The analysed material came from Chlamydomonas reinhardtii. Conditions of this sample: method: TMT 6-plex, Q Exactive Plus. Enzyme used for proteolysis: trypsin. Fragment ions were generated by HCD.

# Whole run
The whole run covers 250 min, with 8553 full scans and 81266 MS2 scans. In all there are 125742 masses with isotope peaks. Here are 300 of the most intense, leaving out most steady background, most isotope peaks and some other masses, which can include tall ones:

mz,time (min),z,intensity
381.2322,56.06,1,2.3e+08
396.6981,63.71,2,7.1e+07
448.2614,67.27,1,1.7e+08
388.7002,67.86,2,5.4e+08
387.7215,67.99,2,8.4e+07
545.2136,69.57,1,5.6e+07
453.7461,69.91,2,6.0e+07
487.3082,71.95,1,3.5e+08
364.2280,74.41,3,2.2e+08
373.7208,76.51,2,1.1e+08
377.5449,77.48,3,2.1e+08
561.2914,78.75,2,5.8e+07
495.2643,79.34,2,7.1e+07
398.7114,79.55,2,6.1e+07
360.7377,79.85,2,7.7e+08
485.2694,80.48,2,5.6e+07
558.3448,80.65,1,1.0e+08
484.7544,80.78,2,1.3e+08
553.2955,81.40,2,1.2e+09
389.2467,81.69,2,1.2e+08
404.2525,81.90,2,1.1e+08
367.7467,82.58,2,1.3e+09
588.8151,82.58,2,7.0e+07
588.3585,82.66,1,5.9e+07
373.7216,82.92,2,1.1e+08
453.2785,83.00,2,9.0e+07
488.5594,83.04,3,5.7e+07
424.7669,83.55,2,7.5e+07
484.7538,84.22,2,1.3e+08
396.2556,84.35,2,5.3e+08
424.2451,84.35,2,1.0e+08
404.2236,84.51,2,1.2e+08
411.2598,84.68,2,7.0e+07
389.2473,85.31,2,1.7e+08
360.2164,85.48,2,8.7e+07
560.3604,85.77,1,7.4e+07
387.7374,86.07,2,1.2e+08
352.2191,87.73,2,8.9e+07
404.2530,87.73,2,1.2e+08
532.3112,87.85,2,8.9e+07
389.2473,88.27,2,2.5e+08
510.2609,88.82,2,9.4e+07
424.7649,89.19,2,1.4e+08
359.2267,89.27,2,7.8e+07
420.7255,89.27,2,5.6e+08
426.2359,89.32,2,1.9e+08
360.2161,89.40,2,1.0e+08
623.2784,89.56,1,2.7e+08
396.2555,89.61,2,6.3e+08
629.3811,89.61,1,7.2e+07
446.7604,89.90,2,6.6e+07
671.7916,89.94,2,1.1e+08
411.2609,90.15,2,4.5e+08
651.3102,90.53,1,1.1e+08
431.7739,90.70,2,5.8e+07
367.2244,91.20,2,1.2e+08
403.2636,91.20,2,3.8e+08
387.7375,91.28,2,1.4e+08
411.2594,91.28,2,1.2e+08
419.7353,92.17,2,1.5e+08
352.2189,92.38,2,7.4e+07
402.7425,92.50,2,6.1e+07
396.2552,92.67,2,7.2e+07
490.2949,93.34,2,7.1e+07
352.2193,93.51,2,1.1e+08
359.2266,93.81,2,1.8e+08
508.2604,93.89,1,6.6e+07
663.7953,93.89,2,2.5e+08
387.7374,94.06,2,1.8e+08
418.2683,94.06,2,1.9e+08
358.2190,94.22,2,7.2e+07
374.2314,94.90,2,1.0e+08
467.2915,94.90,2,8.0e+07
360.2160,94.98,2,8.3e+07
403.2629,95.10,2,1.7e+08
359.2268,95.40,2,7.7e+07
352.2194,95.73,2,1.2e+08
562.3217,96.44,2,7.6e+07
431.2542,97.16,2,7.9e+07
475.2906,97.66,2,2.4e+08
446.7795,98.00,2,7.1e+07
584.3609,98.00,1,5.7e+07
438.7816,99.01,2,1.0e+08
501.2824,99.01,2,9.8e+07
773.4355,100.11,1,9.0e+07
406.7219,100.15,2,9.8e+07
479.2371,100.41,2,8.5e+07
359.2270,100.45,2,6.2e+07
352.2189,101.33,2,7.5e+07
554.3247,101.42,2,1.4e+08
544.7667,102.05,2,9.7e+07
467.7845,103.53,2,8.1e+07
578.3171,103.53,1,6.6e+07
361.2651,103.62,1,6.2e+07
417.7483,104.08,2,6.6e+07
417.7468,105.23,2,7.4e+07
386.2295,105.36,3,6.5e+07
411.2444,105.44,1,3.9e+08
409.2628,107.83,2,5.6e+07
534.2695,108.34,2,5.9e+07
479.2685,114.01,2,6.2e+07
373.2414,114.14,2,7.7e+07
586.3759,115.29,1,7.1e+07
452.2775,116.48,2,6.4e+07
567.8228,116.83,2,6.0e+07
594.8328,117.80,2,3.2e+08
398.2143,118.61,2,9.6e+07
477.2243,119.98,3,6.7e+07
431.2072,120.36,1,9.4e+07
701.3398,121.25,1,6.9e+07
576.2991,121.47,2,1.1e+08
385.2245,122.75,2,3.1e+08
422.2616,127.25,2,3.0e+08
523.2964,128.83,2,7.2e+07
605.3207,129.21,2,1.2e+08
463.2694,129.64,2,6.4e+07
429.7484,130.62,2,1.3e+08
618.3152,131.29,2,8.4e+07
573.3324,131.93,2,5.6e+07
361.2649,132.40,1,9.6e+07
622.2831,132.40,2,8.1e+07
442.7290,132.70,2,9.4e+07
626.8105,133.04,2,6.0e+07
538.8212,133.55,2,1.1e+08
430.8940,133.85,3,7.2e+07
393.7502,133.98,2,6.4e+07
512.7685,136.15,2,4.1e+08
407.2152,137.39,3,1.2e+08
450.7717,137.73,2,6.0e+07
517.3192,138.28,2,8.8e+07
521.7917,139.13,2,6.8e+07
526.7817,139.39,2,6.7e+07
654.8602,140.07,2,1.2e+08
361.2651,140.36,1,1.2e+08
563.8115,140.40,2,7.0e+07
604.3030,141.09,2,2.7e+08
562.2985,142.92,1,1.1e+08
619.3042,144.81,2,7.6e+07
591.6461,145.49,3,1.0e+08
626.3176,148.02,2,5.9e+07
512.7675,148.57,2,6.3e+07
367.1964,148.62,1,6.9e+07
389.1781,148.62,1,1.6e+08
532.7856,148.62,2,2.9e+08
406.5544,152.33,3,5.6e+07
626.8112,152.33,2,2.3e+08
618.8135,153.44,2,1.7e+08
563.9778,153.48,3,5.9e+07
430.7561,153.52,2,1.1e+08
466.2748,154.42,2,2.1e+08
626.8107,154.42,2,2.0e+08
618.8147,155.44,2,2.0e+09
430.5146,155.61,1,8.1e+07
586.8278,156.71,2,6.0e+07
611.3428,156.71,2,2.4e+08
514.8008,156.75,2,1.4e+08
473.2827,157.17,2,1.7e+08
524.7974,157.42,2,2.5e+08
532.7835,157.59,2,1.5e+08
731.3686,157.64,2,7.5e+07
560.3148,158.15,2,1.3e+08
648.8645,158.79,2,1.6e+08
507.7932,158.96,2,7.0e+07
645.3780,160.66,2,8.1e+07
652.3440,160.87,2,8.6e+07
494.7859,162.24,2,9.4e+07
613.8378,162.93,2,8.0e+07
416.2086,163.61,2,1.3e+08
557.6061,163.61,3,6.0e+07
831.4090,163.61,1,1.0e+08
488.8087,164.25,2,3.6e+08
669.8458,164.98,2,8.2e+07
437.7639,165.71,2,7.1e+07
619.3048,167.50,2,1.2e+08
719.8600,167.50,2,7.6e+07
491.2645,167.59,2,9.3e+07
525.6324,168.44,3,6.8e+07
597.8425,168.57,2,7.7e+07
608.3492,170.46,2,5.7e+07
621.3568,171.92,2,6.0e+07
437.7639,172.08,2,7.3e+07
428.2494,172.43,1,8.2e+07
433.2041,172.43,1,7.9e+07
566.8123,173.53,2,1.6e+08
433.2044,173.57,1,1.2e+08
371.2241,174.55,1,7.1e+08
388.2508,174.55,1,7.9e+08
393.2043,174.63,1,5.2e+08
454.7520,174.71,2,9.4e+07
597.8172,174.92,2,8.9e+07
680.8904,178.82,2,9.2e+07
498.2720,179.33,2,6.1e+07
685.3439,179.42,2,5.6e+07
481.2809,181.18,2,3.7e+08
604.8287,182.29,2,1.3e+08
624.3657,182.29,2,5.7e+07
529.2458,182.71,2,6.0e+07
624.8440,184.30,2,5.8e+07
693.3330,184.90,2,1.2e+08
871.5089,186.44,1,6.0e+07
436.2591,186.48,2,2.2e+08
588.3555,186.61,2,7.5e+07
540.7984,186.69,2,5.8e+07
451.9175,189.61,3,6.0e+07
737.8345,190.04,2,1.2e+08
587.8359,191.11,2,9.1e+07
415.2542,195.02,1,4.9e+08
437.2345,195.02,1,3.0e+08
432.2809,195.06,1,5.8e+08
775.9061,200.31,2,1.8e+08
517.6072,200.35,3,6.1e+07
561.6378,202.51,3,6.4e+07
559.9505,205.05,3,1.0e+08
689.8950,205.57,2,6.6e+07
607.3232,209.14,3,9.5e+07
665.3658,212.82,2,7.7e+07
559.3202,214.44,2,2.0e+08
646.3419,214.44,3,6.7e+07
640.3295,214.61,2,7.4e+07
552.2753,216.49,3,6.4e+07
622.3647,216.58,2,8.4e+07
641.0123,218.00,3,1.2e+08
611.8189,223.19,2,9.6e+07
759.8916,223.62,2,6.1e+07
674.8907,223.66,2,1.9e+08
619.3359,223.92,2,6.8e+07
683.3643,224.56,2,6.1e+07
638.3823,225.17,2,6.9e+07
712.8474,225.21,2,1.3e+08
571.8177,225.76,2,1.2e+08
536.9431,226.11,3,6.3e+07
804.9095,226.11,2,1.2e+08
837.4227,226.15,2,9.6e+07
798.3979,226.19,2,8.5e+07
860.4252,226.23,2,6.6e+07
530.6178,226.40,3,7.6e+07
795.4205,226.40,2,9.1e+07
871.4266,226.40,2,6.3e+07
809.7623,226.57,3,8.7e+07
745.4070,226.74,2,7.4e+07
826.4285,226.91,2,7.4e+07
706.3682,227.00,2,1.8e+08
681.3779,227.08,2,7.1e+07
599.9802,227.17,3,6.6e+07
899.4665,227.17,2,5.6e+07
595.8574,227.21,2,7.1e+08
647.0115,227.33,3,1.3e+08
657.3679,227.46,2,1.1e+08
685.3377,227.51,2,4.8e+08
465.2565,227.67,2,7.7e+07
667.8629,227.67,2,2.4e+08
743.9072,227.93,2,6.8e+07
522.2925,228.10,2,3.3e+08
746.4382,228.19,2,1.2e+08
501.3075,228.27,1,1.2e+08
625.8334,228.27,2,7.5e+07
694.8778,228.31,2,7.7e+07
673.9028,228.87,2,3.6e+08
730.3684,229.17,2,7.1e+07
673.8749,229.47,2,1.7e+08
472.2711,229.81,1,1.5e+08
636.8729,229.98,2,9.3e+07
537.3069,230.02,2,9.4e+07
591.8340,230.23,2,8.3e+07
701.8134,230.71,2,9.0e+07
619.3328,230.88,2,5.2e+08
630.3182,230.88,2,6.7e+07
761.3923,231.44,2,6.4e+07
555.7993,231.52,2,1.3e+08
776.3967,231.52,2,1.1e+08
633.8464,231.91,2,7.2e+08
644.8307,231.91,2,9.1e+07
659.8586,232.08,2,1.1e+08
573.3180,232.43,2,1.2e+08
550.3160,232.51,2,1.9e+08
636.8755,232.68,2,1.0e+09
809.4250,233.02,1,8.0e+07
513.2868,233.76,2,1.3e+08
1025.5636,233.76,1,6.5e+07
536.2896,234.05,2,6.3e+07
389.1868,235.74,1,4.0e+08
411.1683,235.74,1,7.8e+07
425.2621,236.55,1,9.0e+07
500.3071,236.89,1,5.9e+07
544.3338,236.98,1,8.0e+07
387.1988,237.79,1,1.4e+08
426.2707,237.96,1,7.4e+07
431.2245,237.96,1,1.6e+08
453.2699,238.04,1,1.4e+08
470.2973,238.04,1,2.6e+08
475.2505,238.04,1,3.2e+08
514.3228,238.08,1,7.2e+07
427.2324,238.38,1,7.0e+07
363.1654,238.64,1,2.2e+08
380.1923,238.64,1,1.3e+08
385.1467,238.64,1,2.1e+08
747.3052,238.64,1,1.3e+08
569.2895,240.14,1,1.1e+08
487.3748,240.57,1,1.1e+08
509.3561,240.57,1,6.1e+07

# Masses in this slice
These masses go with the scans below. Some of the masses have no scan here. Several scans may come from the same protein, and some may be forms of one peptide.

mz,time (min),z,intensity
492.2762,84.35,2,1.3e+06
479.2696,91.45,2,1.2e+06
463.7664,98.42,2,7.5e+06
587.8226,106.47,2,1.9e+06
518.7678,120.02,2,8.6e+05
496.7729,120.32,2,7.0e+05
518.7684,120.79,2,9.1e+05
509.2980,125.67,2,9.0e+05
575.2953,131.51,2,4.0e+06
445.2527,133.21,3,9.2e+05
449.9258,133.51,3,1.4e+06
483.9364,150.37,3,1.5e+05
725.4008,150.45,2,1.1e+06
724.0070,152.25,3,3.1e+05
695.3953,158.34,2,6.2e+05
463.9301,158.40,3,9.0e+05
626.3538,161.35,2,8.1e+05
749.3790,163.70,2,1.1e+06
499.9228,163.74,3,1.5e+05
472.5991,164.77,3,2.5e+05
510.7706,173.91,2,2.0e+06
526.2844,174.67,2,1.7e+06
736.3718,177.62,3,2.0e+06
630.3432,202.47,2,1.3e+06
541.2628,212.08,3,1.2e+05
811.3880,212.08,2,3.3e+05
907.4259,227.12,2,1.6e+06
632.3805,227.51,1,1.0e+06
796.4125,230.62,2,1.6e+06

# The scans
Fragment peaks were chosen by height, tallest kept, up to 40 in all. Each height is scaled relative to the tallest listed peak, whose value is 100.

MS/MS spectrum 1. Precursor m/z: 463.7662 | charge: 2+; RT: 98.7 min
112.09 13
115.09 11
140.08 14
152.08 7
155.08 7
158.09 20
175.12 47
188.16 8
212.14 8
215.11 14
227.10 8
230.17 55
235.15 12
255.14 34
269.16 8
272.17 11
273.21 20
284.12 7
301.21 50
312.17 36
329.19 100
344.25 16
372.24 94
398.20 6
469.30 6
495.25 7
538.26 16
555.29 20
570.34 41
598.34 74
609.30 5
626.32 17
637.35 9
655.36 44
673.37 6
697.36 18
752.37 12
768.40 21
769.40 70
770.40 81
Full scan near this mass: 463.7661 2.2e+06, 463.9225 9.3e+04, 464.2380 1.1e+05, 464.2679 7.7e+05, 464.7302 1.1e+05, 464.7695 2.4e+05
First choice: [TMT6plex]-AAPEGPR, 99%
From: Uncharacterized protein (CHLRE_09g395769v5, A0A2K3DEL0)
Peak labels: 175.12 is y1 | 272.17 is y2 | 329.19 is y3 | 555.29 is y5 | 626.32 is y6 | 301.21 is b1 | 372.24 is b2 | 469.30 is b3 | 598.34 is b4 | 655.36 is b5 | 158.09 is y1-NH3 | 255.14 is y2-NH3 | 312.17 is y3-NH3 | 538.26 is y5-NH3 | 609.30 is y6-NH3 | 637.35 is b5-H2O | 273.21 is a1 | 344.25 is a2 | 570.34 is a4 | 155.08 is int. GP | 227.10 is int. PE | 284.12 is int. PEG | 112.09 is imm(R-NH3) | 230.17 is intact tag

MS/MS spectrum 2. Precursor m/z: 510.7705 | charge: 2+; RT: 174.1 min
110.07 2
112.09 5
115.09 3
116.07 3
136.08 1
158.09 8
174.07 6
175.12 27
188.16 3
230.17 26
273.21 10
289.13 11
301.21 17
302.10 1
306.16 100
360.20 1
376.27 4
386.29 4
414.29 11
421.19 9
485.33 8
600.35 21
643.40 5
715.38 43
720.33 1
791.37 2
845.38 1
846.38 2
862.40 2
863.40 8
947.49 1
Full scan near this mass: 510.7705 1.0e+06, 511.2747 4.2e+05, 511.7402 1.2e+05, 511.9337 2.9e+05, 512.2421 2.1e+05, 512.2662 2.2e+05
First choice: [TMT6plex]-ALADDMR, 99%
From: Uncharacterized protein (CHLRE_09g395769v5, A0A2K3DEL0)
Peak labels: 175.12 is y1 | 306.16 is y2 | 421.19 is y3 | 720.33 is y6 | 301.21 is b1 | 414.29 is b2 | 485.33 is b3 | 600.35 is b4 | 715.38 is b5 | 158.09 is y1-NH3 | 289.13 is y2-NH3 | 273.21 is a1 | 386.29 is a2 | 302.10 is int. ADD | 112.09 is imm(R-NH3) | 230.17 is intact tag

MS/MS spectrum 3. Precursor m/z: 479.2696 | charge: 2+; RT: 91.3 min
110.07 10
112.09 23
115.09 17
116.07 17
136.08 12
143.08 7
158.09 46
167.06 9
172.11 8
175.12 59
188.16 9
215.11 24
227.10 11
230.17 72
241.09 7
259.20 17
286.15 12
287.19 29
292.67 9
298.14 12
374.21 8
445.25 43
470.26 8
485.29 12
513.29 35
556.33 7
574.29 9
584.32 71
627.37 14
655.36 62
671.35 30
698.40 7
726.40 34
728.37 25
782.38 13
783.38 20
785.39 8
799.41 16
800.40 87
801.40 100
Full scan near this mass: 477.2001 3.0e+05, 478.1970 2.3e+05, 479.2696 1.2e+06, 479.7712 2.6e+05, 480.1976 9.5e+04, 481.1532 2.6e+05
First choice: [TMT6plex]-GPEAAAGR, 99%
From: Uncharacterized protein (CHLRE_09g395769v5, A0A2K3DEL0)
Peak labels: 175.12 is y1 | 374.21 is y4 | 445.25 is y5 | 574.29 is y6 | 671.35 is y7 | 287.19 is b1 | 513.29 is b3 | 584.32 is b4 | 655.36 is b5 | 726.40 is b6 | 158.09 is y1-NH3 | 215.11 is y2-NH3 | 286.15 is y3-NH3 | 259.20 is a1 | 485.29 is a3 | 556.33 is a4 | 627.37 is a5 | 698.40 is a6 | 470.26 is prec-H2O²⁺ | 115.09 is int. AA-CO | 143.08 is int. AA | 227.10 is int. PE | 298.14 is int. PEA | 112.09 is imm(R-NH3) | 230.17 is intact tag

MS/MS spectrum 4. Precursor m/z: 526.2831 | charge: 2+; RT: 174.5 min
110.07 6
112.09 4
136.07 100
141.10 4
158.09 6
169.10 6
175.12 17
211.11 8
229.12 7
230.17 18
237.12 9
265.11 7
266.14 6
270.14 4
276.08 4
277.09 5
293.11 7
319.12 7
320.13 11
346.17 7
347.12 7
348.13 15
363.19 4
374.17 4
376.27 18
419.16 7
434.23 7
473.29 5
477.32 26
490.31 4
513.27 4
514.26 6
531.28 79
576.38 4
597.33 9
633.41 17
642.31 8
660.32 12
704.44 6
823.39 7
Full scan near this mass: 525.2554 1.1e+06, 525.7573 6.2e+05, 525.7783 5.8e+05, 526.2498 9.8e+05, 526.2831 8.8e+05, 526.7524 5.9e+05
First choice: [Acetyl]-M[Oxidation]SALNTK[TMT6plex], 60%
From: Uncharacterized protein (CHLRE_08g373376v5, A0A2K3DHH9), if the peptide is right
Peak labels: 376.27 is y1 | 477.32 is y2 | 704.44 is y4 | 230.17 is intact tag

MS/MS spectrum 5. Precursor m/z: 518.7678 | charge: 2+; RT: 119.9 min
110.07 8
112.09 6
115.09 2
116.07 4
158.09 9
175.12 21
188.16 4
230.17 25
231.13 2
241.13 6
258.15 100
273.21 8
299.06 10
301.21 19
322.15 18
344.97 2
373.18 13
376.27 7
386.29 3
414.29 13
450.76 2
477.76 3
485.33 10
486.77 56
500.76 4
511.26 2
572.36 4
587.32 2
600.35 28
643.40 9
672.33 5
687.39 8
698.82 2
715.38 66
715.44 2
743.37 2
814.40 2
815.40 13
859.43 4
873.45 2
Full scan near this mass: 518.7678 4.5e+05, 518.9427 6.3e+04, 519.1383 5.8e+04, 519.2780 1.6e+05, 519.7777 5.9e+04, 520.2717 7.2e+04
Relative to scan 2, this peptide measures about 15.99 Da heavier. The peaks in common include scan 2's b1, b2, b3, b4, b5 and y1. Moved by the same mass: scan 2's y2 to 322.15.
First choice: [TMT6plex]-ALADDM[Oxidation]R, 99%
From: Uncharacterized protein (CHLRE_09g395769v5, A0A2K3DEL0)
Peak labels: 175.12 is y1 | 322.15 is y2 | 301.21 is b1 | 414.29 is b2 | 485.33 is b3 | 600.35 is b4 | 715.38 is b5 | 158.09 is y1-NH3 | 258.15 is y2-CH4SO | 373.18 is y3-CH4SO | 672.33 is y6-CH4SO | 273.21 is a1 | 386.29 is a2 | 572.36 is a4 | 687.39 is a5 | 486.77 is prec-CH4SO²⁺ | 112.09 is imm(R-NH3) | 230.17 is intact tag

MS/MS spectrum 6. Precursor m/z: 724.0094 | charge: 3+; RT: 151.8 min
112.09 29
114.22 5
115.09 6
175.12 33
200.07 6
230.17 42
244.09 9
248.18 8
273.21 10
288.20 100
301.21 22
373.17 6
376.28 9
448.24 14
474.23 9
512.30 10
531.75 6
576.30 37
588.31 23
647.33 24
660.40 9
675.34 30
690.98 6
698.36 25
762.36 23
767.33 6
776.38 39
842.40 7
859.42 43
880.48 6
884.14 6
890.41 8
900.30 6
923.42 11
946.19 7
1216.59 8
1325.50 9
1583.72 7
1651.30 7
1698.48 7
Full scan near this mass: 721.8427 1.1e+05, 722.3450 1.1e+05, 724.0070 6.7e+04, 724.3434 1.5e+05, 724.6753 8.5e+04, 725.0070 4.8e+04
First choice: [TMT6plex]-AM[Oxidation]QADQGGGSVM[Oxidation]TSGQDIR, 99%
From: Uncharacterized protein (CHLRE_09g395769v5, A0A2K3DEL0)
Peak labels: 175.12 is y1 | 288.20 is y2 | 588.31 is y5 | 675.34 is y6 | 776.38 is y7 | 923.42 is y8 | 301.21 is b1 | 448.24 is b2 | 576.30 is b3 | 647.33 is b4 | 762.36 is b5 | 890.41 is b6 | 859.42 is y8-CH4SO | 1216.59 is y13-CH4SO | 512.30 is b3-CH4SO | 698.36 is b5-CH4SO | 273.21 is a1 | 244.09 is int. DQ | 112.09 is imm(R-NH3) | 230.17 is intact tag

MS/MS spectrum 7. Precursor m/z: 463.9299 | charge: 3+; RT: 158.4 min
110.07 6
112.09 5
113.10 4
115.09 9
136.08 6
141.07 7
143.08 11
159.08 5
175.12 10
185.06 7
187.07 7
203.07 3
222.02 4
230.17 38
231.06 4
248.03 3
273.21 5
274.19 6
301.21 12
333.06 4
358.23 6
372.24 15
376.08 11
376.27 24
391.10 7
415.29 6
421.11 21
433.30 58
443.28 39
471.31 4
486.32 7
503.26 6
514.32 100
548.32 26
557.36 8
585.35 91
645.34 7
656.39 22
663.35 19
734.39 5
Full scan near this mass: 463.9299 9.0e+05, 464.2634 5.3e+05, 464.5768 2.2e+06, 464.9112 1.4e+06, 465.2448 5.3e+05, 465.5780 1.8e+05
First choice: [TMT6plex]-AAAAAAADDGK[TMT6plex], 99%
From: Uncharacterized protein (CHLRE_09g395769v5, A0A2K3DEL0)
Peak labels: 376.27 is y1 | 433.30 is y2 | 548.32 is y3 | 663.35 is y4 | 734.39 is y5 | 301.21 is b1 | 372.24 is b2 | 443.28 is b3 | 514.32 is b4 | 585.35 is b5 | 656.39 is b6 | 645.34 is y4-H2O | 273.21 is a1 | 415.29 is a3 | 486.32 is a4 | 557.36 is a5 | 115.09 is int. AA-CO | 143.08 is int. AA | 159.08 is int. AD-CO | 187.07 is int. AD | 203.07 is int. DD-CO | 231.06 is int. DD | 230.17 is intact tag

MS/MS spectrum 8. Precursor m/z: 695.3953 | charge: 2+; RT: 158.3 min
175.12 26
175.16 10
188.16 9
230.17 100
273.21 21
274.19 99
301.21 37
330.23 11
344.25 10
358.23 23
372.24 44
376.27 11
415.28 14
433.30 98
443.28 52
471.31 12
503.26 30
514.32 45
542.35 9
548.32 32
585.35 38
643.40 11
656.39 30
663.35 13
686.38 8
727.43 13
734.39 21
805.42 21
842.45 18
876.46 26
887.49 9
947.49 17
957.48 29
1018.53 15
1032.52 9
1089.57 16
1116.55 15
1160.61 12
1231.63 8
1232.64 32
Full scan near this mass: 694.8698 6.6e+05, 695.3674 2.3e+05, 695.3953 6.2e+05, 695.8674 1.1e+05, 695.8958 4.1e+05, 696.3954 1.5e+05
Same neutral mass as scan 7, in a different charge state and at about the same time. Recurring here: that scan's b4, b5, b6, y1, y2, y3, y4 and y5.
First choice: [TMT6plex]-AAAAAAADDGK[TMT6plex], 90%
From: Uncharacterized protein (CHLRE_09g395769v5, A0A2K3DEL0)
Peak labels: 376.27 is y1 | 433.30 is y2 | 548.32 is y3 | 663.35 is y4 | 734.39 is y5 | 805.42 is y6 | 876.46 is y7 | 947.49 is y8 | 1018.53 is y9 | 1089.57 is y10 | 301.21 is b1 | 372.24 is b2 | 443.28 is b3 | 514.32 is b4 | 585.35 is b5 | 656.39 is b6 | 727.43 is b7 | 842.45 is b8 | 957.48 is b9 | 273.21 is a1 | 344.25 is a2 | 415.28 is a3 | 686.38 is prec-H2O²⁺ | 230.17 is intact tag

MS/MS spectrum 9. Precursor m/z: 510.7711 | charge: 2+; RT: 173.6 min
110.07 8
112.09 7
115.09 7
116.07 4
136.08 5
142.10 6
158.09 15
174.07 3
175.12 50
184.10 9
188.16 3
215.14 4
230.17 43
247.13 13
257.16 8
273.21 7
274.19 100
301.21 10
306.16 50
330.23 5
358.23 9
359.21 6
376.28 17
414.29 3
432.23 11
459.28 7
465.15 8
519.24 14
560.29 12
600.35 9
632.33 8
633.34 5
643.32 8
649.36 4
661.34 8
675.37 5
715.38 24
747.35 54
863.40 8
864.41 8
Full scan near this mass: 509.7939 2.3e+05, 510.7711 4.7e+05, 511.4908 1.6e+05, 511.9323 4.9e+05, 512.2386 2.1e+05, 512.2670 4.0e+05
Same precursor as scan 2. Recurring here: that scan's b1, b2, b4, b5, y1 and y2.
First choice: [TMT6plex]-ALADDMR, 95%
From: Uncharacterized protein (CHLRE_09g395769v5, A0A2K3DEL0)
Peak labels: 175.12 is y1 | 306.16 is y2 | 301.21 is b1 | 414.29 is b2 | 600.35 is b4 | 715.38 is b5 | 158.09 is y1-NH3 | 273.21 is a1 | 112.09 is imm(R-NH3) | 230.17 is intact tag

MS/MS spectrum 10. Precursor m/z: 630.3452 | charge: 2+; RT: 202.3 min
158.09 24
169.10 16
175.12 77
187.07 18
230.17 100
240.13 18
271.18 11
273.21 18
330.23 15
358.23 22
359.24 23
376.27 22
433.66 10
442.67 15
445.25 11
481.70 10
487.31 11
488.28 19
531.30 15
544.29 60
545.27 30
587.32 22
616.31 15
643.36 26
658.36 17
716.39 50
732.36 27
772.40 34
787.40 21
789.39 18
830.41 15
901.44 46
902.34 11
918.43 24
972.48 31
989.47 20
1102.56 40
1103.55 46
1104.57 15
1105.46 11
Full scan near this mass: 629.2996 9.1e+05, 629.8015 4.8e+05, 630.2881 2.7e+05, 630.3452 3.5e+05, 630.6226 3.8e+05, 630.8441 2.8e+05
First choice: [TMT6plex]-QADVEEALR, 90%
From: Uncharacterized protein (CHLRE_09g395769v5, A0A2K3DEL0)
Peak labels: 175.12 is y1 | 359.24 is y3 | 488.28 is y4 | 716.39 is y6 | 358.23 is b1 | 544.29 is b3 | 643.36 is b4 | 772.40 is b5 | 901.44 is b6 | 972.48 is b7 | 158.09 is y1-NH3 | 271.18 is y2-NH3 | 330.23 is a1 | 187.07 is int. AD | 230.17 is intact tag
Probably co-isolated: [TMT6plex]-TSAGGEGEAIEAGGAVAGR [z=3] - 587.32 is y7 | 658.36 is y8 | 732.36 is b6 | 787.40 is y9 | 789.39 is b7 | 918.43 is b8 | 989.47 is b9 | 1102.56 is b10

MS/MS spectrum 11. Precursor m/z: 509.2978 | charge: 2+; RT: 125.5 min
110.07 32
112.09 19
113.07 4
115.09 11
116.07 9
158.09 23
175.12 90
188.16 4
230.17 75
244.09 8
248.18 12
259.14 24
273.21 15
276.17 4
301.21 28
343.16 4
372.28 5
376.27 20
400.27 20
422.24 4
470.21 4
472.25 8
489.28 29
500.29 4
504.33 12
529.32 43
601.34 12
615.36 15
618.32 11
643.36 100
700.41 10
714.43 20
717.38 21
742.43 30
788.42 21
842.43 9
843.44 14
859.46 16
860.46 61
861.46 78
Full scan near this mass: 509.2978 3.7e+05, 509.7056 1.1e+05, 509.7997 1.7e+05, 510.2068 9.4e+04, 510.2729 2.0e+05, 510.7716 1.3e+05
First choice: [TMT6plex]-AVENVTR, 99%
From: Uncharacterized protein (CHLRE_09g395769v5, A0A2K3DEL0)
Peak labels: 175.12 is y1 | 276.17 is y2 | 489.28 is y4 | 618.32 is y5 | 717.38 is y6 | 301.21 is b1 | 400.27 is b2 | 529.32 is b3 | 643.36 is b4 | 742.43 is b5 | 158.09 is y1-NH3 | 259.14 is y2-NH3 | 472.25 is y4-NH3 | 273.21 is a1 | 372.28 is a2 | 615.36 is a4 | 714.43 is a5 | 500.29 is prec-H2O²⁺ | 244.09 is int. EN | 343.16 is int. VEN | 112.09 is imm(R-NH3) | 230.17 is intact tag

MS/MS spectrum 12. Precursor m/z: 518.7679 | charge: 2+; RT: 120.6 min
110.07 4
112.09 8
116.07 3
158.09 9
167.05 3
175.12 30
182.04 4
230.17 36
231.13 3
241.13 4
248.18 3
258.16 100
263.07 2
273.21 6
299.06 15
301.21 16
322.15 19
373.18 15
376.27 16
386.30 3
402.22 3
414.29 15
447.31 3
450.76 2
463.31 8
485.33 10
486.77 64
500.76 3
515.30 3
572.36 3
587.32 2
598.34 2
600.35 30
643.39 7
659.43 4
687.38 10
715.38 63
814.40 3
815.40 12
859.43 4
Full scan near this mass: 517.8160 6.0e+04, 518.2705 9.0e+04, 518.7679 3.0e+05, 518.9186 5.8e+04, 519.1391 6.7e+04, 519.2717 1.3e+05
The same precursor as scan 5. Shared peaks include scan 5's b1, b2, b3, b4, b5, y1 and y2.
First choice: [TMT6plex]-ALADDM[Oxidation]R, 99%
From: Uncharacterized protein (CHLRE_09g395769v5, A0A2K3DEL0)
Peak labels: 175.12 is y1 | 322.15 is y2 | 301.21 is b1 | 414.29 is b2 | 485.33 is b3 | 600.35 is b4 | 715.38 is b5 | 158.09 is y1-NH3 | 258.16 is y2-CH4SO | 373.18 is y3-CH4SO | 273.21 is a1 | 386.30 is a2 | 572.36 is a4 | 687.38 is a5 | 486.77 is prec-CH4SO²⁺ | 112.09 is imm(R-NH3) | 230.17 is intact tag

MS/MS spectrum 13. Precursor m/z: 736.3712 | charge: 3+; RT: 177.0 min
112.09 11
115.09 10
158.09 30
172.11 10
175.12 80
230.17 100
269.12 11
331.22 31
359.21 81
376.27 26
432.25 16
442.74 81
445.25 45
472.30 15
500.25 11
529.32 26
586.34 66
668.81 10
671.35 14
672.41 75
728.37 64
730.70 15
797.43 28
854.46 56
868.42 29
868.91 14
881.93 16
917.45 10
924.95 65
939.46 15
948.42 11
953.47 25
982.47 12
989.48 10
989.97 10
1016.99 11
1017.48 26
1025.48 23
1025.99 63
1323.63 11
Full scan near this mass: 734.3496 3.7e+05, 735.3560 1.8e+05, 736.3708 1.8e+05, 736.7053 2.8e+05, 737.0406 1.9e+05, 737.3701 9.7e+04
Compared with scan 3, the neutral mass is about 1249.57 Da heavier. Recurring here: that scan's y1, y5 and y7.
First choice: [TMT6plex]-ELGGPGGGPGAEDRGPEAAAGR, 99%
From: Uncharacterized protein (CHLRE_09g395769v5, A0A2K3DEL0)
Peak labels: 175.12 is y1 | 445.25 is y5 | 671.35 is y7 | 728.37 is y8 | 442.74 is y9²⁺ | 500.25 is y10²⁺ | 924.95 is y21²⁺ | 359.21 is b1 | 472.30 is b2 | 529.32 is b3 | 586.34 is b4 | 797.43 is b7 | 854.46 is b8 | 1323.63 is b13 | 881.93 is b17²⁺ | 917.45 is b18²⁺ | 1016.99 is b21²⁺ | 158.09 is y1-NH3 | 982.47 is y10-NH3 | 668.81 is y14-NH3²⁺ | 331.22 is a1 | 730.70 is prec-NH3³⁺ | 269.12 is int. GGPG | 112.09 is imm(R-NH3) | 230.17 is intact tag | 1017.48 is b21²⁺ isotope

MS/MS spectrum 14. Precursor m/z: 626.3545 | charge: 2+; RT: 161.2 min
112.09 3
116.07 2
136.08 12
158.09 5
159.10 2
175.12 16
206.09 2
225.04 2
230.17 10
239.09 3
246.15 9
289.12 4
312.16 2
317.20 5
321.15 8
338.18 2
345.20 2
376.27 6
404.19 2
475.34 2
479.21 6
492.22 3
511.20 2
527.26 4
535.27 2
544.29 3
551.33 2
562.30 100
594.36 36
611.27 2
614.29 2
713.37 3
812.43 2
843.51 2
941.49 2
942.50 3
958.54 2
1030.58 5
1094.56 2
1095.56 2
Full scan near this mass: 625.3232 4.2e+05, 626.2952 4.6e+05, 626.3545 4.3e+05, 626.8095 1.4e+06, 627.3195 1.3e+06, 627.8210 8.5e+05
First choice: [TMT6plex]-DM[Oxidation]GEVVK[TMT6plex], 25%
From: Uncharacterized protein (CHLRE_09g395769v5, A0A2K3DEL0), if the peptide is right
Peak labels: 376.27 is y1 | 475.34 is y2 | 345.20 is b1 | 843.51 is y6-CH4SO | 614.29 is b4-CH4SO | 713.37 is b5-CH4SO | 812.43 is b6-CH4SO | 317.20 is a1 | 594.36 is prec-CH4SO²⁺ | 230.17 is intact tag

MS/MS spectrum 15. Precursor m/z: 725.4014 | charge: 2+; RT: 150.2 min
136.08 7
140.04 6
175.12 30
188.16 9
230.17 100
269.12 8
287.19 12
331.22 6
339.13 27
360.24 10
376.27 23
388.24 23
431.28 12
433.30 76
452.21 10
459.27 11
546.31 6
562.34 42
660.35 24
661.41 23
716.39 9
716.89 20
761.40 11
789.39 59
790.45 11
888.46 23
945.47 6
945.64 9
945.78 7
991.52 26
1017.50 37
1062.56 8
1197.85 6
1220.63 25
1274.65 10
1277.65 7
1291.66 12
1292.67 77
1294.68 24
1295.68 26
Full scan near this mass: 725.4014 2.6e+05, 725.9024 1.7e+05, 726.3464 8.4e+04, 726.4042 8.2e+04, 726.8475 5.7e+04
First choice: [TMT6plex]-GTASNEVEGK[TMT6plex], 99%
From: 1,3-beta-glucan synthase (CHLRE_03g198200v5, A0A2K3DYT3)
Peak labels: 376.27 is y1 | 433.30 is y2 | 562.34 is y3 | 661.41 is y4 | 790.45 is y5 | 991.52 is y7 | 1062.56 is y8 | 287.19 is b1 | 388.24 is b2 | 459.27 is b3 | 546.31 is b4 | 660.35 is b5 | 789.39 is b6 | 888.46 is b7 | 1017.50 is b8 | 360.24 is a2 | 431.28 is a3 | 761.40 is a6 | 716.39 is prec-H2O²⁺ | 716.89 is prec-NH3²⁺ | 230.17 is intact tag

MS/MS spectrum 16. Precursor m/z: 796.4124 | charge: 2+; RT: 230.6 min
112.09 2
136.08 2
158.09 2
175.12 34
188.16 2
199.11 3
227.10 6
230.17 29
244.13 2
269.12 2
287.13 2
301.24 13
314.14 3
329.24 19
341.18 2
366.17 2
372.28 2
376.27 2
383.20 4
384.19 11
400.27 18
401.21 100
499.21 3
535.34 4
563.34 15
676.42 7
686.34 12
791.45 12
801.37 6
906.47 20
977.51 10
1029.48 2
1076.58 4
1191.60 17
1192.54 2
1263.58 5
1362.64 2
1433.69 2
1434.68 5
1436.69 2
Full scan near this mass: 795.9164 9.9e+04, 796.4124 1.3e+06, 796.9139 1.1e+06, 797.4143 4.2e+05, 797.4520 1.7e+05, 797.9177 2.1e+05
First choice: [TMT6plex]-VAYLDDAVDPER, 99%
From: 1,3-beta-glucan synthase (CHLRE_03g198200v5, A0A2K3DYT3)
Peak labels: 175.12 is y1 | 401.21 is y3 | 686.34 is y6 | 801.37 is y7 | 1029.48 is y9 | 1192.54 is y10 | 1263.58 is y11 | 329.24 is b1 | 400.27 is b2 | 563.34 is b3 | 676.42 is b4 | 791.45 is b5 | 906.47 is b6 | 977.51 is b7 | 1076.58 is b8 | 1191.60 is b9 | 158.09 is y1-NH3 | 287.13 is y2-NH3 | 383.20 is y3-H2O | 384.19 is y3-NH3 | 499.21 is y4-NH3 | 301.24 is a1 | 372.28 is a2 | 535.34 is a3 | 199.11 is int. PE-CO | 227.10 is int. PE | 112.09 is imm(R-NH3) | 136.08 is imm(Y) | 230.17 is intact tag

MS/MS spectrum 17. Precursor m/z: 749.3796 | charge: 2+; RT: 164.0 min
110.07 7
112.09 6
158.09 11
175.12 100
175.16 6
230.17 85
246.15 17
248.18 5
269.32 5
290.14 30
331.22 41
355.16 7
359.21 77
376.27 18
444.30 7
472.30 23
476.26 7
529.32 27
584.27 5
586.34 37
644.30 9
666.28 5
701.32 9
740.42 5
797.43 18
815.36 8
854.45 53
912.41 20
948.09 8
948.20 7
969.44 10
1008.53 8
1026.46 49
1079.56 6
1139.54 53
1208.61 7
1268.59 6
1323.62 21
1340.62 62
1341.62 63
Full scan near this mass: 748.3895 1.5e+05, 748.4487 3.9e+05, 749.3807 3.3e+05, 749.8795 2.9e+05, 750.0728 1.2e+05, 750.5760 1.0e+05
Relative to scan 13, this peptide measures about 709.35 Da lighter. The peaks in common include scan 13's b1, b2, b3, b4, b7, b8 and y1.
First choice: [TMT6plex]-ELGGPGGGPGAEDR, 99%
From: Uncharacterized protein (CHLRE_09g395769v5, A0A2K3DEL0)
Peak labels: 175.12 is y1 | 290.14 is y2 | 644.30 is y6 | 701.32 is y7 | 815.36 is y9 | 912.41 is y10 | 969.44 is y11 | 1026.46 is y12 | 1139.54 is y13 | 359.21 is b1 | 472.30 is b2 | 529.32 is b3 | 586.34 is b4 | 797.43 is b7 | 854.45 is b8 | 1008.53 is b10 | 1079.56 is b11 | 1208.61 is b12 | 158.09 is y1-NH3 | 331.22 is a1 | 444.30 is a2 | 355.16 is int. PGAE | 112.09 is imm(R-NH3) | 230.17 is intact tag

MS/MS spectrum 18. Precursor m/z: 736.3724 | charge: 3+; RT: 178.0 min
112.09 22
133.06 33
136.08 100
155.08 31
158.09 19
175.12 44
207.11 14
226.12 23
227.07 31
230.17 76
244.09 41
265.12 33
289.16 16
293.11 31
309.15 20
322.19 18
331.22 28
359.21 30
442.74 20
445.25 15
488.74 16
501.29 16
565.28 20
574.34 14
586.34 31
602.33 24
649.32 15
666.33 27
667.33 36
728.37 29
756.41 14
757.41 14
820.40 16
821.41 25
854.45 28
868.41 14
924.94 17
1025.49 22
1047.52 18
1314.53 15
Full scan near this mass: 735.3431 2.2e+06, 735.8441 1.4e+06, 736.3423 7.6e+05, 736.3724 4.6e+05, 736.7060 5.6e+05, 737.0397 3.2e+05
Same precursor as scan 13. The peaks in common include scan 13's b1, b4, b8, y1, y5, y8, y9²⁺ and y21²⁺.
First choice: [TMT6plex]-ELGGPGGGPGAEDRGPEAAAGR, 90%
From: Uncharacterized protein (CHLRE_09g395769v5, A0A2K3DEL0)
Peak labels: 175.12 is y1 | 445.25 is y5 | 728.37 is y8 | 442.74 is y9²⁺ | 868.41 is y20²⁺ | 924.94 is y21²⁺ | 359.21 is b1 | 586.34 is b4 | 854.45 is b8 | 158.09 is y1-NH3 | 331.22 is a1 | 226.12 is int. PGA | 112.09 is imm(R-NH3) | 230.17 is intact tag

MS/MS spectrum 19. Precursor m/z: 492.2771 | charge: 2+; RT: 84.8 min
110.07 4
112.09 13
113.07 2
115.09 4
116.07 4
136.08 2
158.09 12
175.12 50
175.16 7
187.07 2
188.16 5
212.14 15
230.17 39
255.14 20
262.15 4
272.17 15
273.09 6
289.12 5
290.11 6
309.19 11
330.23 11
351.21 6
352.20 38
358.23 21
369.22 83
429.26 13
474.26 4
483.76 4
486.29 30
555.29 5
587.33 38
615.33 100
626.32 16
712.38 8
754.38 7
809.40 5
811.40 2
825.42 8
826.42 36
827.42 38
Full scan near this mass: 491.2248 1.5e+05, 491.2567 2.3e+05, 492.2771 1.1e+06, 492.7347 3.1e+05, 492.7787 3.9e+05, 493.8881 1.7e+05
First choice: [TMT6plex]-QAGEPPR, 99%
From: Uncharacterized protein (CHLRE_09g395769v5, A0A2K3DEL0)
Peak labels: 175.12 is y1 | 272.17 is y2 | 369.22 is y3 | 555.29 is y5 | 626.32 is y6 | 358.23 is b1 | 429.26 is b2 | 486.29 is b3 | 615.33 is b4 | 712.38 is b5 | 158.09 is y1-NH3 | 255.14 is y2-NH3 | 351.21 is y3-H2O | 352.20 is y3-NH3 | 330.23 is a1 | 587.33 is a4 | 483.76 is prec-NH3²⁺ | 187.07 is int. GE | 112.09 is imm(R-NH3) | 230.17 is intact tag

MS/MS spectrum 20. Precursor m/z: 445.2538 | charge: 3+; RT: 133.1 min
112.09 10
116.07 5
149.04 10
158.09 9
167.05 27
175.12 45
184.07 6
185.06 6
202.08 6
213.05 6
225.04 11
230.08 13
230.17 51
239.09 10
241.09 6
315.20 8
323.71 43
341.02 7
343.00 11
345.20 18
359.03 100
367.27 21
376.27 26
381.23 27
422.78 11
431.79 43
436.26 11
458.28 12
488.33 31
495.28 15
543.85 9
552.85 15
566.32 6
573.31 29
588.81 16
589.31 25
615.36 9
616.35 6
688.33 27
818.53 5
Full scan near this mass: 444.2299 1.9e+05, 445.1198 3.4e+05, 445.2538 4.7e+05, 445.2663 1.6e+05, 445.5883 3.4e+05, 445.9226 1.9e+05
First choice: [TMT6plex]-DLDDNK[TMT6plex]R, 99%
From: Uncharacterized protein (CHLRE_09g395769v5, A0A2K3DEL0)
Peak labels: 175.12 is y1 | 323.71 is y3²⁺ | 381.23 is y4²⁺ | 495.28 is y6²⁺ | 345.20 is b1 | 458.28 is b2 | 573.31 is b3 | 688.33 is b4 | 158.09 is y1-NH3 | 315.20 is y3-NH3²⁺ | 112.09 is imm(R-NH3) | 230.17 is intact tag

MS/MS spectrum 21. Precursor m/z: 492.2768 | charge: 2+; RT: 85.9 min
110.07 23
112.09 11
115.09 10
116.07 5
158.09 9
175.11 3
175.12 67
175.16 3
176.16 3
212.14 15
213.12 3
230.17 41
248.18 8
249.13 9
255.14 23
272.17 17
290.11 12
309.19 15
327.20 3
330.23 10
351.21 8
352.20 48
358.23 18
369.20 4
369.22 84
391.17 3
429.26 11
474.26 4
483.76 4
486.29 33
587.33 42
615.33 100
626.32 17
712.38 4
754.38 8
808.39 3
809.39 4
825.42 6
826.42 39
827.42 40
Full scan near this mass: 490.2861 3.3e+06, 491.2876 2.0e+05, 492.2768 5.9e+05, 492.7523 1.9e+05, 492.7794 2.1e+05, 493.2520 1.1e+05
Same precursor as scan 19. Shared peaks include scan 19's b2, b3, b4, b5, y1, y2, y3 and y6.
First choice: [TMT6plex]-QAGEPPR, 99%
From: Uncharacterized protein (CHLRE_09g395769v5, A0A2K3DEL0)
Peak labels: 175.12 is y1 | 272.17 is y2 | 369.22 is y3 | 626.32 is y6 | 358.23 is b1 | 429.26 is b2 | 486.29 is b3 | 615.33 is b4 | 712.38 is b5 | 158.09 is y1-NH3 | 255.14 is y2-NH3 | 351.21 is y3-H2O | 352.20 is y3-NH3 | 330.23 is a1 | 587.33 is a4 | 483.76 is prec-NH3²⁺ | 112.09 is imm(R-NH3) | 230.17 is intact tag

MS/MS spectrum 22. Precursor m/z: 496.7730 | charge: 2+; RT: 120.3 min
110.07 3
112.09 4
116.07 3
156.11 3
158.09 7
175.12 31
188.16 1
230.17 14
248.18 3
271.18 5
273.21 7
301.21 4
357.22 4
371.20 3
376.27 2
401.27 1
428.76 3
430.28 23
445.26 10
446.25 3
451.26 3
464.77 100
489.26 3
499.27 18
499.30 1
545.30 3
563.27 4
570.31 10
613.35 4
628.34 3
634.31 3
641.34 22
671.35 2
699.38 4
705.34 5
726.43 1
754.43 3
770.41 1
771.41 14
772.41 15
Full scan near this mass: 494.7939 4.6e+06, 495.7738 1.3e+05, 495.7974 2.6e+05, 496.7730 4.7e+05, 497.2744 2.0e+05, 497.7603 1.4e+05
First choice: [TMT6plex]-AM[Oxidation]DAALR, 99%
From: Uncharacterized protein (CHLRE_09g395769v5, A0A2K3DEL0)
Peak labels: 175.12 is y1 | 430.28 is y4 | 545.30 is y5 | 301.21 is b1 | 563.27 is b3 | 634.31 is b4 | 705.34 is b5 | 158.09 is y1-NH3 | 271.18 is y2-NH3 | 628.34 is y6-CH4SO | 499.27 is b3-CH4SO | 570.31 is b4-CH4SO | 641.34 is b5-CH4SO | 754.43 is b6-CH4SO | 273.21 is a1 | 464.77 is prec-CH4SO²⁺ | 112.09 is imm(R-NH3) | 230.17 is intact tag

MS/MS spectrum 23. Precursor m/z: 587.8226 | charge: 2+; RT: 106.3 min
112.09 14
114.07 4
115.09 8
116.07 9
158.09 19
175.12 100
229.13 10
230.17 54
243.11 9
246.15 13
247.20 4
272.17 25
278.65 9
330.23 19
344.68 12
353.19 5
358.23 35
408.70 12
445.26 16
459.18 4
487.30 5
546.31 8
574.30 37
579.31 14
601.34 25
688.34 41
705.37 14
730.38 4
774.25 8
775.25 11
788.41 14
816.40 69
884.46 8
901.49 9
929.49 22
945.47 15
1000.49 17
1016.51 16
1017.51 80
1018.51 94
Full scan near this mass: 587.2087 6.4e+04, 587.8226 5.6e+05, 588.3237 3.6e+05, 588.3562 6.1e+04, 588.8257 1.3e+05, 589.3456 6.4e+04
First choice: [TMT6plex]-QSENQLAR, 99%
From: Uncharacterized protein (CHLRE_09g395769v5, A0A2K3DEL0)
Peak labels: 175.12 is y1 | 246.15 is y2 | 487.30 is y4 | 601.34 is y5 | 730.38 is y6 | 358.23 is b1 | 445.26 is b2 | 574.30 is b3 | 688.34 is b4 | 816.40 is b5 | 929.49 is b6 | 158.09 is y1-NH3 | 229.13 is y2-NH3 | 330.23 is a1 | 546.31 is a3 | 788.41 is a5 | 901.49 is a6 | 579.31 is prec-NH3²⁺ | 243.11 is int. NQ | 459.18 is int. SENQ | 112.09 is imm(R-NH3) | 230.17 is intact tag

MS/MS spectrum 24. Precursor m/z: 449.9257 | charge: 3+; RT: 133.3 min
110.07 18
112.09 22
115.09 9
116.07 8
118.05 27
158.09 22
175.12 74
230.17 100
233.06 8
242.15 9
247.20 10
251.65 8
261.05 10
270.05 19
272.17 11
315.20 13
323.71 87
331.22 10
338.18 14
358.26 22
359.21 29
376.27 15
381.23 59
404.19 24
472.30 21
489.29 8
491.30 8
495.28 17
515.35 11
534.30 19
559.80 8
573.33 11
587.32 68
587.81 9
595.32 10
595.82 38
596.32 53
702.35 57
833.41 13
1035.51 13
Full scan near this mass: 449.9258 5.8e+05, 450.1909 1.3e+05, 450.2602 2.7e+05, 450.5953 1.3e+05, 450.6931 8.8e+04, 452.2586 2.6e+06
First choice: [TMT6plex]-ELDDNK[TMT6plex]R, 99%
From: Uncharacterized protein (CHLRE_09g395769v5, A0A2K3DEL0)
Peak labels: 175.12 is y1 | 323.71 is y3²⁺ | 381.23 is y4²⁺ | 495.28 is y6²⁺ | 359.21 is b1 | 472.30 is b2 | 587.32 is b3 | 702.35 is b4 | 158.09 is y1-NH3 | 515.35 is y2-NH3 | 315.20 is y3-NH3²⁺ | 331.22 is a1 | 112.09 is imm(R-NH3) | 230.17 is intact tag

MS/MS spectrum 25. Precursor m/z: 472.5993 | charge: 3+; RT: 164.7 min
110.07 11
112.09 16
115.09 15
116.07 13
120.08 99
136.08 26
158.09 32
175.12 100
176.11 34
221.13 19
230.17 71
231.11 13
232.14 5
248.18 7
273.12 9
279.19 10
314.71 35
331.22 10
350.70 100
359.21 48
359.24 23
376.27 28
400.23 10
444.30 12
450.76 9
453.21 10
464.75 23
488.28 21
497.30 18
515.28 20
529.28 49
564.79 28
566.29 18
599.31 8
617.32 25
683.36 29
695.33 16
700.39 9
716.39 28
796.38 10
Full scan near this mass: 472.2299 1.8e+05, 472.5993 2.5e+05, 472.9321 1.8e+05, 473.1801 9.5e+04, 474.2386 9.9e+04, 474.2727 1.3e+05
Against scan 10, the neutral mass is about 156.10 Da heavier. Shared peaks include that scan's y1, y3, y4 and y6. Shifted by that mass: scan 10's b3 to 700.39 (b4 here).
First choice: [TMT6plex]-RQADVEEALR, 99%
From: Uncharacterized protein (CHLRE_09g395769v5, A0A2K3DEL0)
Peak labels: 175.12 is y1 | 359.24 is y3 | 488.28 is y4 | 617.32 is y5 | 716.39 is y6 | 700.39 is b4 | 350.70 is b4²⁺ | 400.23 is b5²⁺ | 464.75 is b6²⁺ | 529.28 is b7²⁺ | 564.79 is b8²⁺ | 158.09 is y1-NH3 | 599.31 is y5-H2O | 497.30 is b2-NH3 | 683.36 is b4-NH3 | 112.09 is imm(R-NH3) | 230.17 is intact tag

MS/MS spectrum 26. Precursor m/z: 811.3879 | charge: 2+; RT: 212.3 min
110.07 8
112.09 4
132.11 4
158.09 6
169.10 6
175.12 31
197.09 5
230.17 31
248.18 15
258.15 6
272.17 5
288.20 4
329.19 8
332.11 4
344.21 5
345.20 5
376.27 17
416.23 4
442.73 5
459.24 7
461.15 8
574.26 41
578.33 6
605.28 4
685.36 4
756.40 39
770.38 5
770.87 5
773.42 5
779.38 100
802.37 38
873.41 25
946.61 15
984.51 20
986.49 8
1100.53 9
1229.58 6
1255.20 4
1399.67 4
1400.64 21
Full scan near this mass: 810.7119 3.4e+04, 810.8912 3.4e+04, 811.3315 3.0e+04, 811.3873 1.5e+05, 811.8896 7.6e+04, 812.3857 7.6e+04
First choice: [TMT6plex]-NDDIDALNEAM[Oxidation]R, 98%
From: Uncharacterized protein (CHLRE_09g395769v5, A0A2K3DEL0)
Peak labels: 175.12 is y1 | 344.21 is b1 | 459.24 is b2 | 574.26 is b3 | 802.37 is b5 | 873.41 is b6 | 986.49 is b7 | 1100.53 is b8 | 1229.58 is b9 | 158.09 is y1-NH3 | 258.15 is y2-CH4SO | 329.19 is y3-CH4SO | 685.36 is y6-CH4SO | 756.40 is y7-CH4SO | 984.51 is y9-CH4SO | 779.38 is prec-CH4SO²⁺ | 112.09 is imm(R-NH3) | 230.17 is intact tag

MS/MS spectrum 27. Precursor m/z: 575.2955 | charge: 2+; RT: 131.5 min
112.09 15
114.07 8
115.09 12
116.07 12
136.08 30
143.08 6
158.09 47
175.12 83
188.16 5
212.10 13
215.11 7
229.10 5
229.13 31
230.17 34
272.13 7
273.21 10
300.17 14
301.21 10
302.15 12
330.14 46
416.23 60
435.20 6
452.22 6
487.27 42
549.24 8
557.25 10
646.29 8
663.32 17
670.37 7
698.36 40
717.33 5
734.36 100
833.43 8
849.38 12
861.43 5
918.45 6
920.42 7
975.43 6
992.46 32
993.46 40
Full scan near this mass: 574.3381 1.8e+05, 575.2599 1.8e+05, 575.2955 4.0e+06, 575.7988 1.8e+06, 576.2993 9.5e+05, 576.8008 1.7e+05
First choice: [TMT6plex]-ADAPNYGGR, 99%
From: Uncharacterized protein (CHLRE_09g395769v5, A0A2K3DEL0)
Peak labels: 175.12 is y1 | 452.22 is y4 | 663.32 is y6 | 734.36 is y7 | 849.38 is y8 | 301.21 is b1 | 416.23 is b2 | 487.27 is b3 | 698.36 is b5 | 861.43 is b6 | 918.45 is b7 | 158.09 is y1-NH3 | 215.11 is y2-NH3 | 272.13 is y3-NH3 | 435.20 is y4-NH3 | 549.24 is y5-NH3 | 646.29 is y6-NH3 | 717.33 is y7-NH3 | 273.21 is a1 | 670.37 is a5 | 833.43 is a6 | 212.10 is int. PN | 112.09 is imm(R-NH3) | 136.08 is imm(Y) | 230.17 is intact tag

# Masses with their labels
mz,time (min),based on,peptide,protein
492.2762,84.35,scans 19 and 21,[TMT6plex]-QAGEPPR,Uncharacterized protein (A0A2K3DEL0)
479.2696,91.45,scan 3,[TMT6plex]-GPEAAAGR,Uncharacterized protein (A0A2K3DEL0)
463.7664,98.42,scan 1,[TMT6plex]-AAPEGPR,Uncharacterized protein (A0A2K3DEL0)
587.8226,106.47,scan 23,[TMT6plex]-QSENQLAR,Uncharacterized protein (A0A2K3DEL0)
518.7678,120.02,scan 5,[TMT6plex]-ALADDM[Oxidation]R,Uncharacterized protein (A0A2K3DEL0)
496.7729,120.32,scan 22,[TMT6plex]-AM[Oxidation]DAALR,Uncharacterized protein (A0A2K3DEL0)
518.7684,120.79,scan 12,[TMT6plex]-ALADDM[Oxidation]R,Uncharacterized protein (A0A2K3DEL0)
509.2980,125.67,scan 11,[TMT6plex]-AVENVTR,Uncharacterized protein (A0A2K3DEL0)
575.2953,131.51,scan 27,[TMT6plex]-ADAPNYGGR,Uncharacterized protein (A0A2K3DEL0)
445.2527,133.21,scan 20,[TMT6plex]-DLDDNK[TMT6plex]R,Uncharacterized protein (A0A2K3DEL0)
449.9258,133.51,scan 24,[TMT6plex]-ELDDNK[TMT6plex]R,Uncharacterized protein (A0A2K3DEL0)
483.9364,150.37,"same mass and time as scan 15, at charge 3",[TMT6plex]-GTASNEVEGK[TMT6plex],"1,3-beta-glucan synthase (A0A2K3DYT3)"
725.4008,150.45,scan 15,[TMT6plex]-GTASNEVEGK[TMT6plex],"1,3-beta-glucan synthase (A0A2K3DYT3)"
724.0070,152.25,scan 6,[TMT6plex]-AM[Oxidation]QADQGGGSVM[Oxidation]TSGQDIR,Uncharacterized protein (A0A2K3DEL0)
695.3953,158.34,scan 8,[TMT6plex]-AAAAAAADDGK[TMT6plex],Uncharacterized protein (A0A2K3DEL0)
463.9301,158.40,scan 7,[TMT6plex]-AAAAAAADDGK[TMT6plex],Uncharacterized protein (A0A2K3DEL0)
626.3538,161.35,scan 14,[TMT6plex]-DM[Oxidation]GEVVK[TMT6plex] (only a guess),"Uncharacterized protein (A0A2K3DEL0), if the peptide is right"
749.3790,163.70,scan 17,[TMT6plex]-ELGGPGGGPGAEDR,Uncharacterized protein (A0A2K3DEL0)
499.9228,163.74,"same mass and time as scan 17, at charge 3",[TMT6plex]-ELGGPGGGPGAEDR,Uncharacterized protein (A0A2K3DEL0)
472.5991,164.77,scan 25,[TMT6plex]-RQADVEEALR,Uncharacterized protein (A0A2K3DEL0)
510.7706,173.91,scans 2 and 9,[TMT6plex]-ALADDMR,Uncharacterized protein (A0A2K3DEL0)
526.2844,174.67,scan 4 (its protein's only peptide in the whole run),[Acetyl]-M[Oxidation]SALNTK[TMT6plex] (uncertain),"Uncharacterized protein (A0A2K3DHH9), if the peptide is right (rests on one peptide)"
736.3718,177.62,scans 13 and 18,[TMT6plex]-ELGGPGGGPGAEDRGPEAAAGR,Uncharacterized protein (A0A2K3DEL0)
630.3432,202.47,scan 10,[TMT6plex]-QADVEEALR,Uncharacterized protein (A0A2K3DEL0)
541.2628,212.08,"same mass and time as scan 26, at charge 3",[TMT6plex]-NDDIDALNEAM[Oxidation]R,Uncharacterized protein (A0A2K3DEL0)
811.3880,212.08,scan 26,[TMT6plex]-NDDIDALNEAM[Oxidation]R,Uncharacterized protein (A0A2K3DEL0)
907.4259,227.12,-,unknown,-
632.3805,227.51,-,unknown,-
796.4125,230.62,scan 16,[TMT6plex]-VAYLDDAVDPER,"1,3-beta-glucan synthase (A0A2K3DYT3)"

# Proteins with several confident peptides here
- Scans 1, 2, 3, 5, 6, 7, 8, 9, 10, 11, 12, 13, 17, 18, 19, 20, 21, 22, 23, 24, 25, 26 and 27: 17 peptides of Uncharacterized protein (CHLRE_09g395769v5, A0A2K3DEL0). These scans cover residues 298-316, 390-398, 733-739, 1087-1093, 1418-1427, 1909-1915, 2207-2213, 2221-2227, 2366-2372, 2829-2835, 2863-2884, 3015-3025 and 3218-3237 of its 3304 residues. Scan 14 may belong here too.
- Scans 15 and 16: 2 peptides of 1,3-beta-glucan synthase (CHLRE_03g198200v5, A0A2K3DYT3). These scans cover residues 1396-1405 and 2583-2594 of its 3455 residues.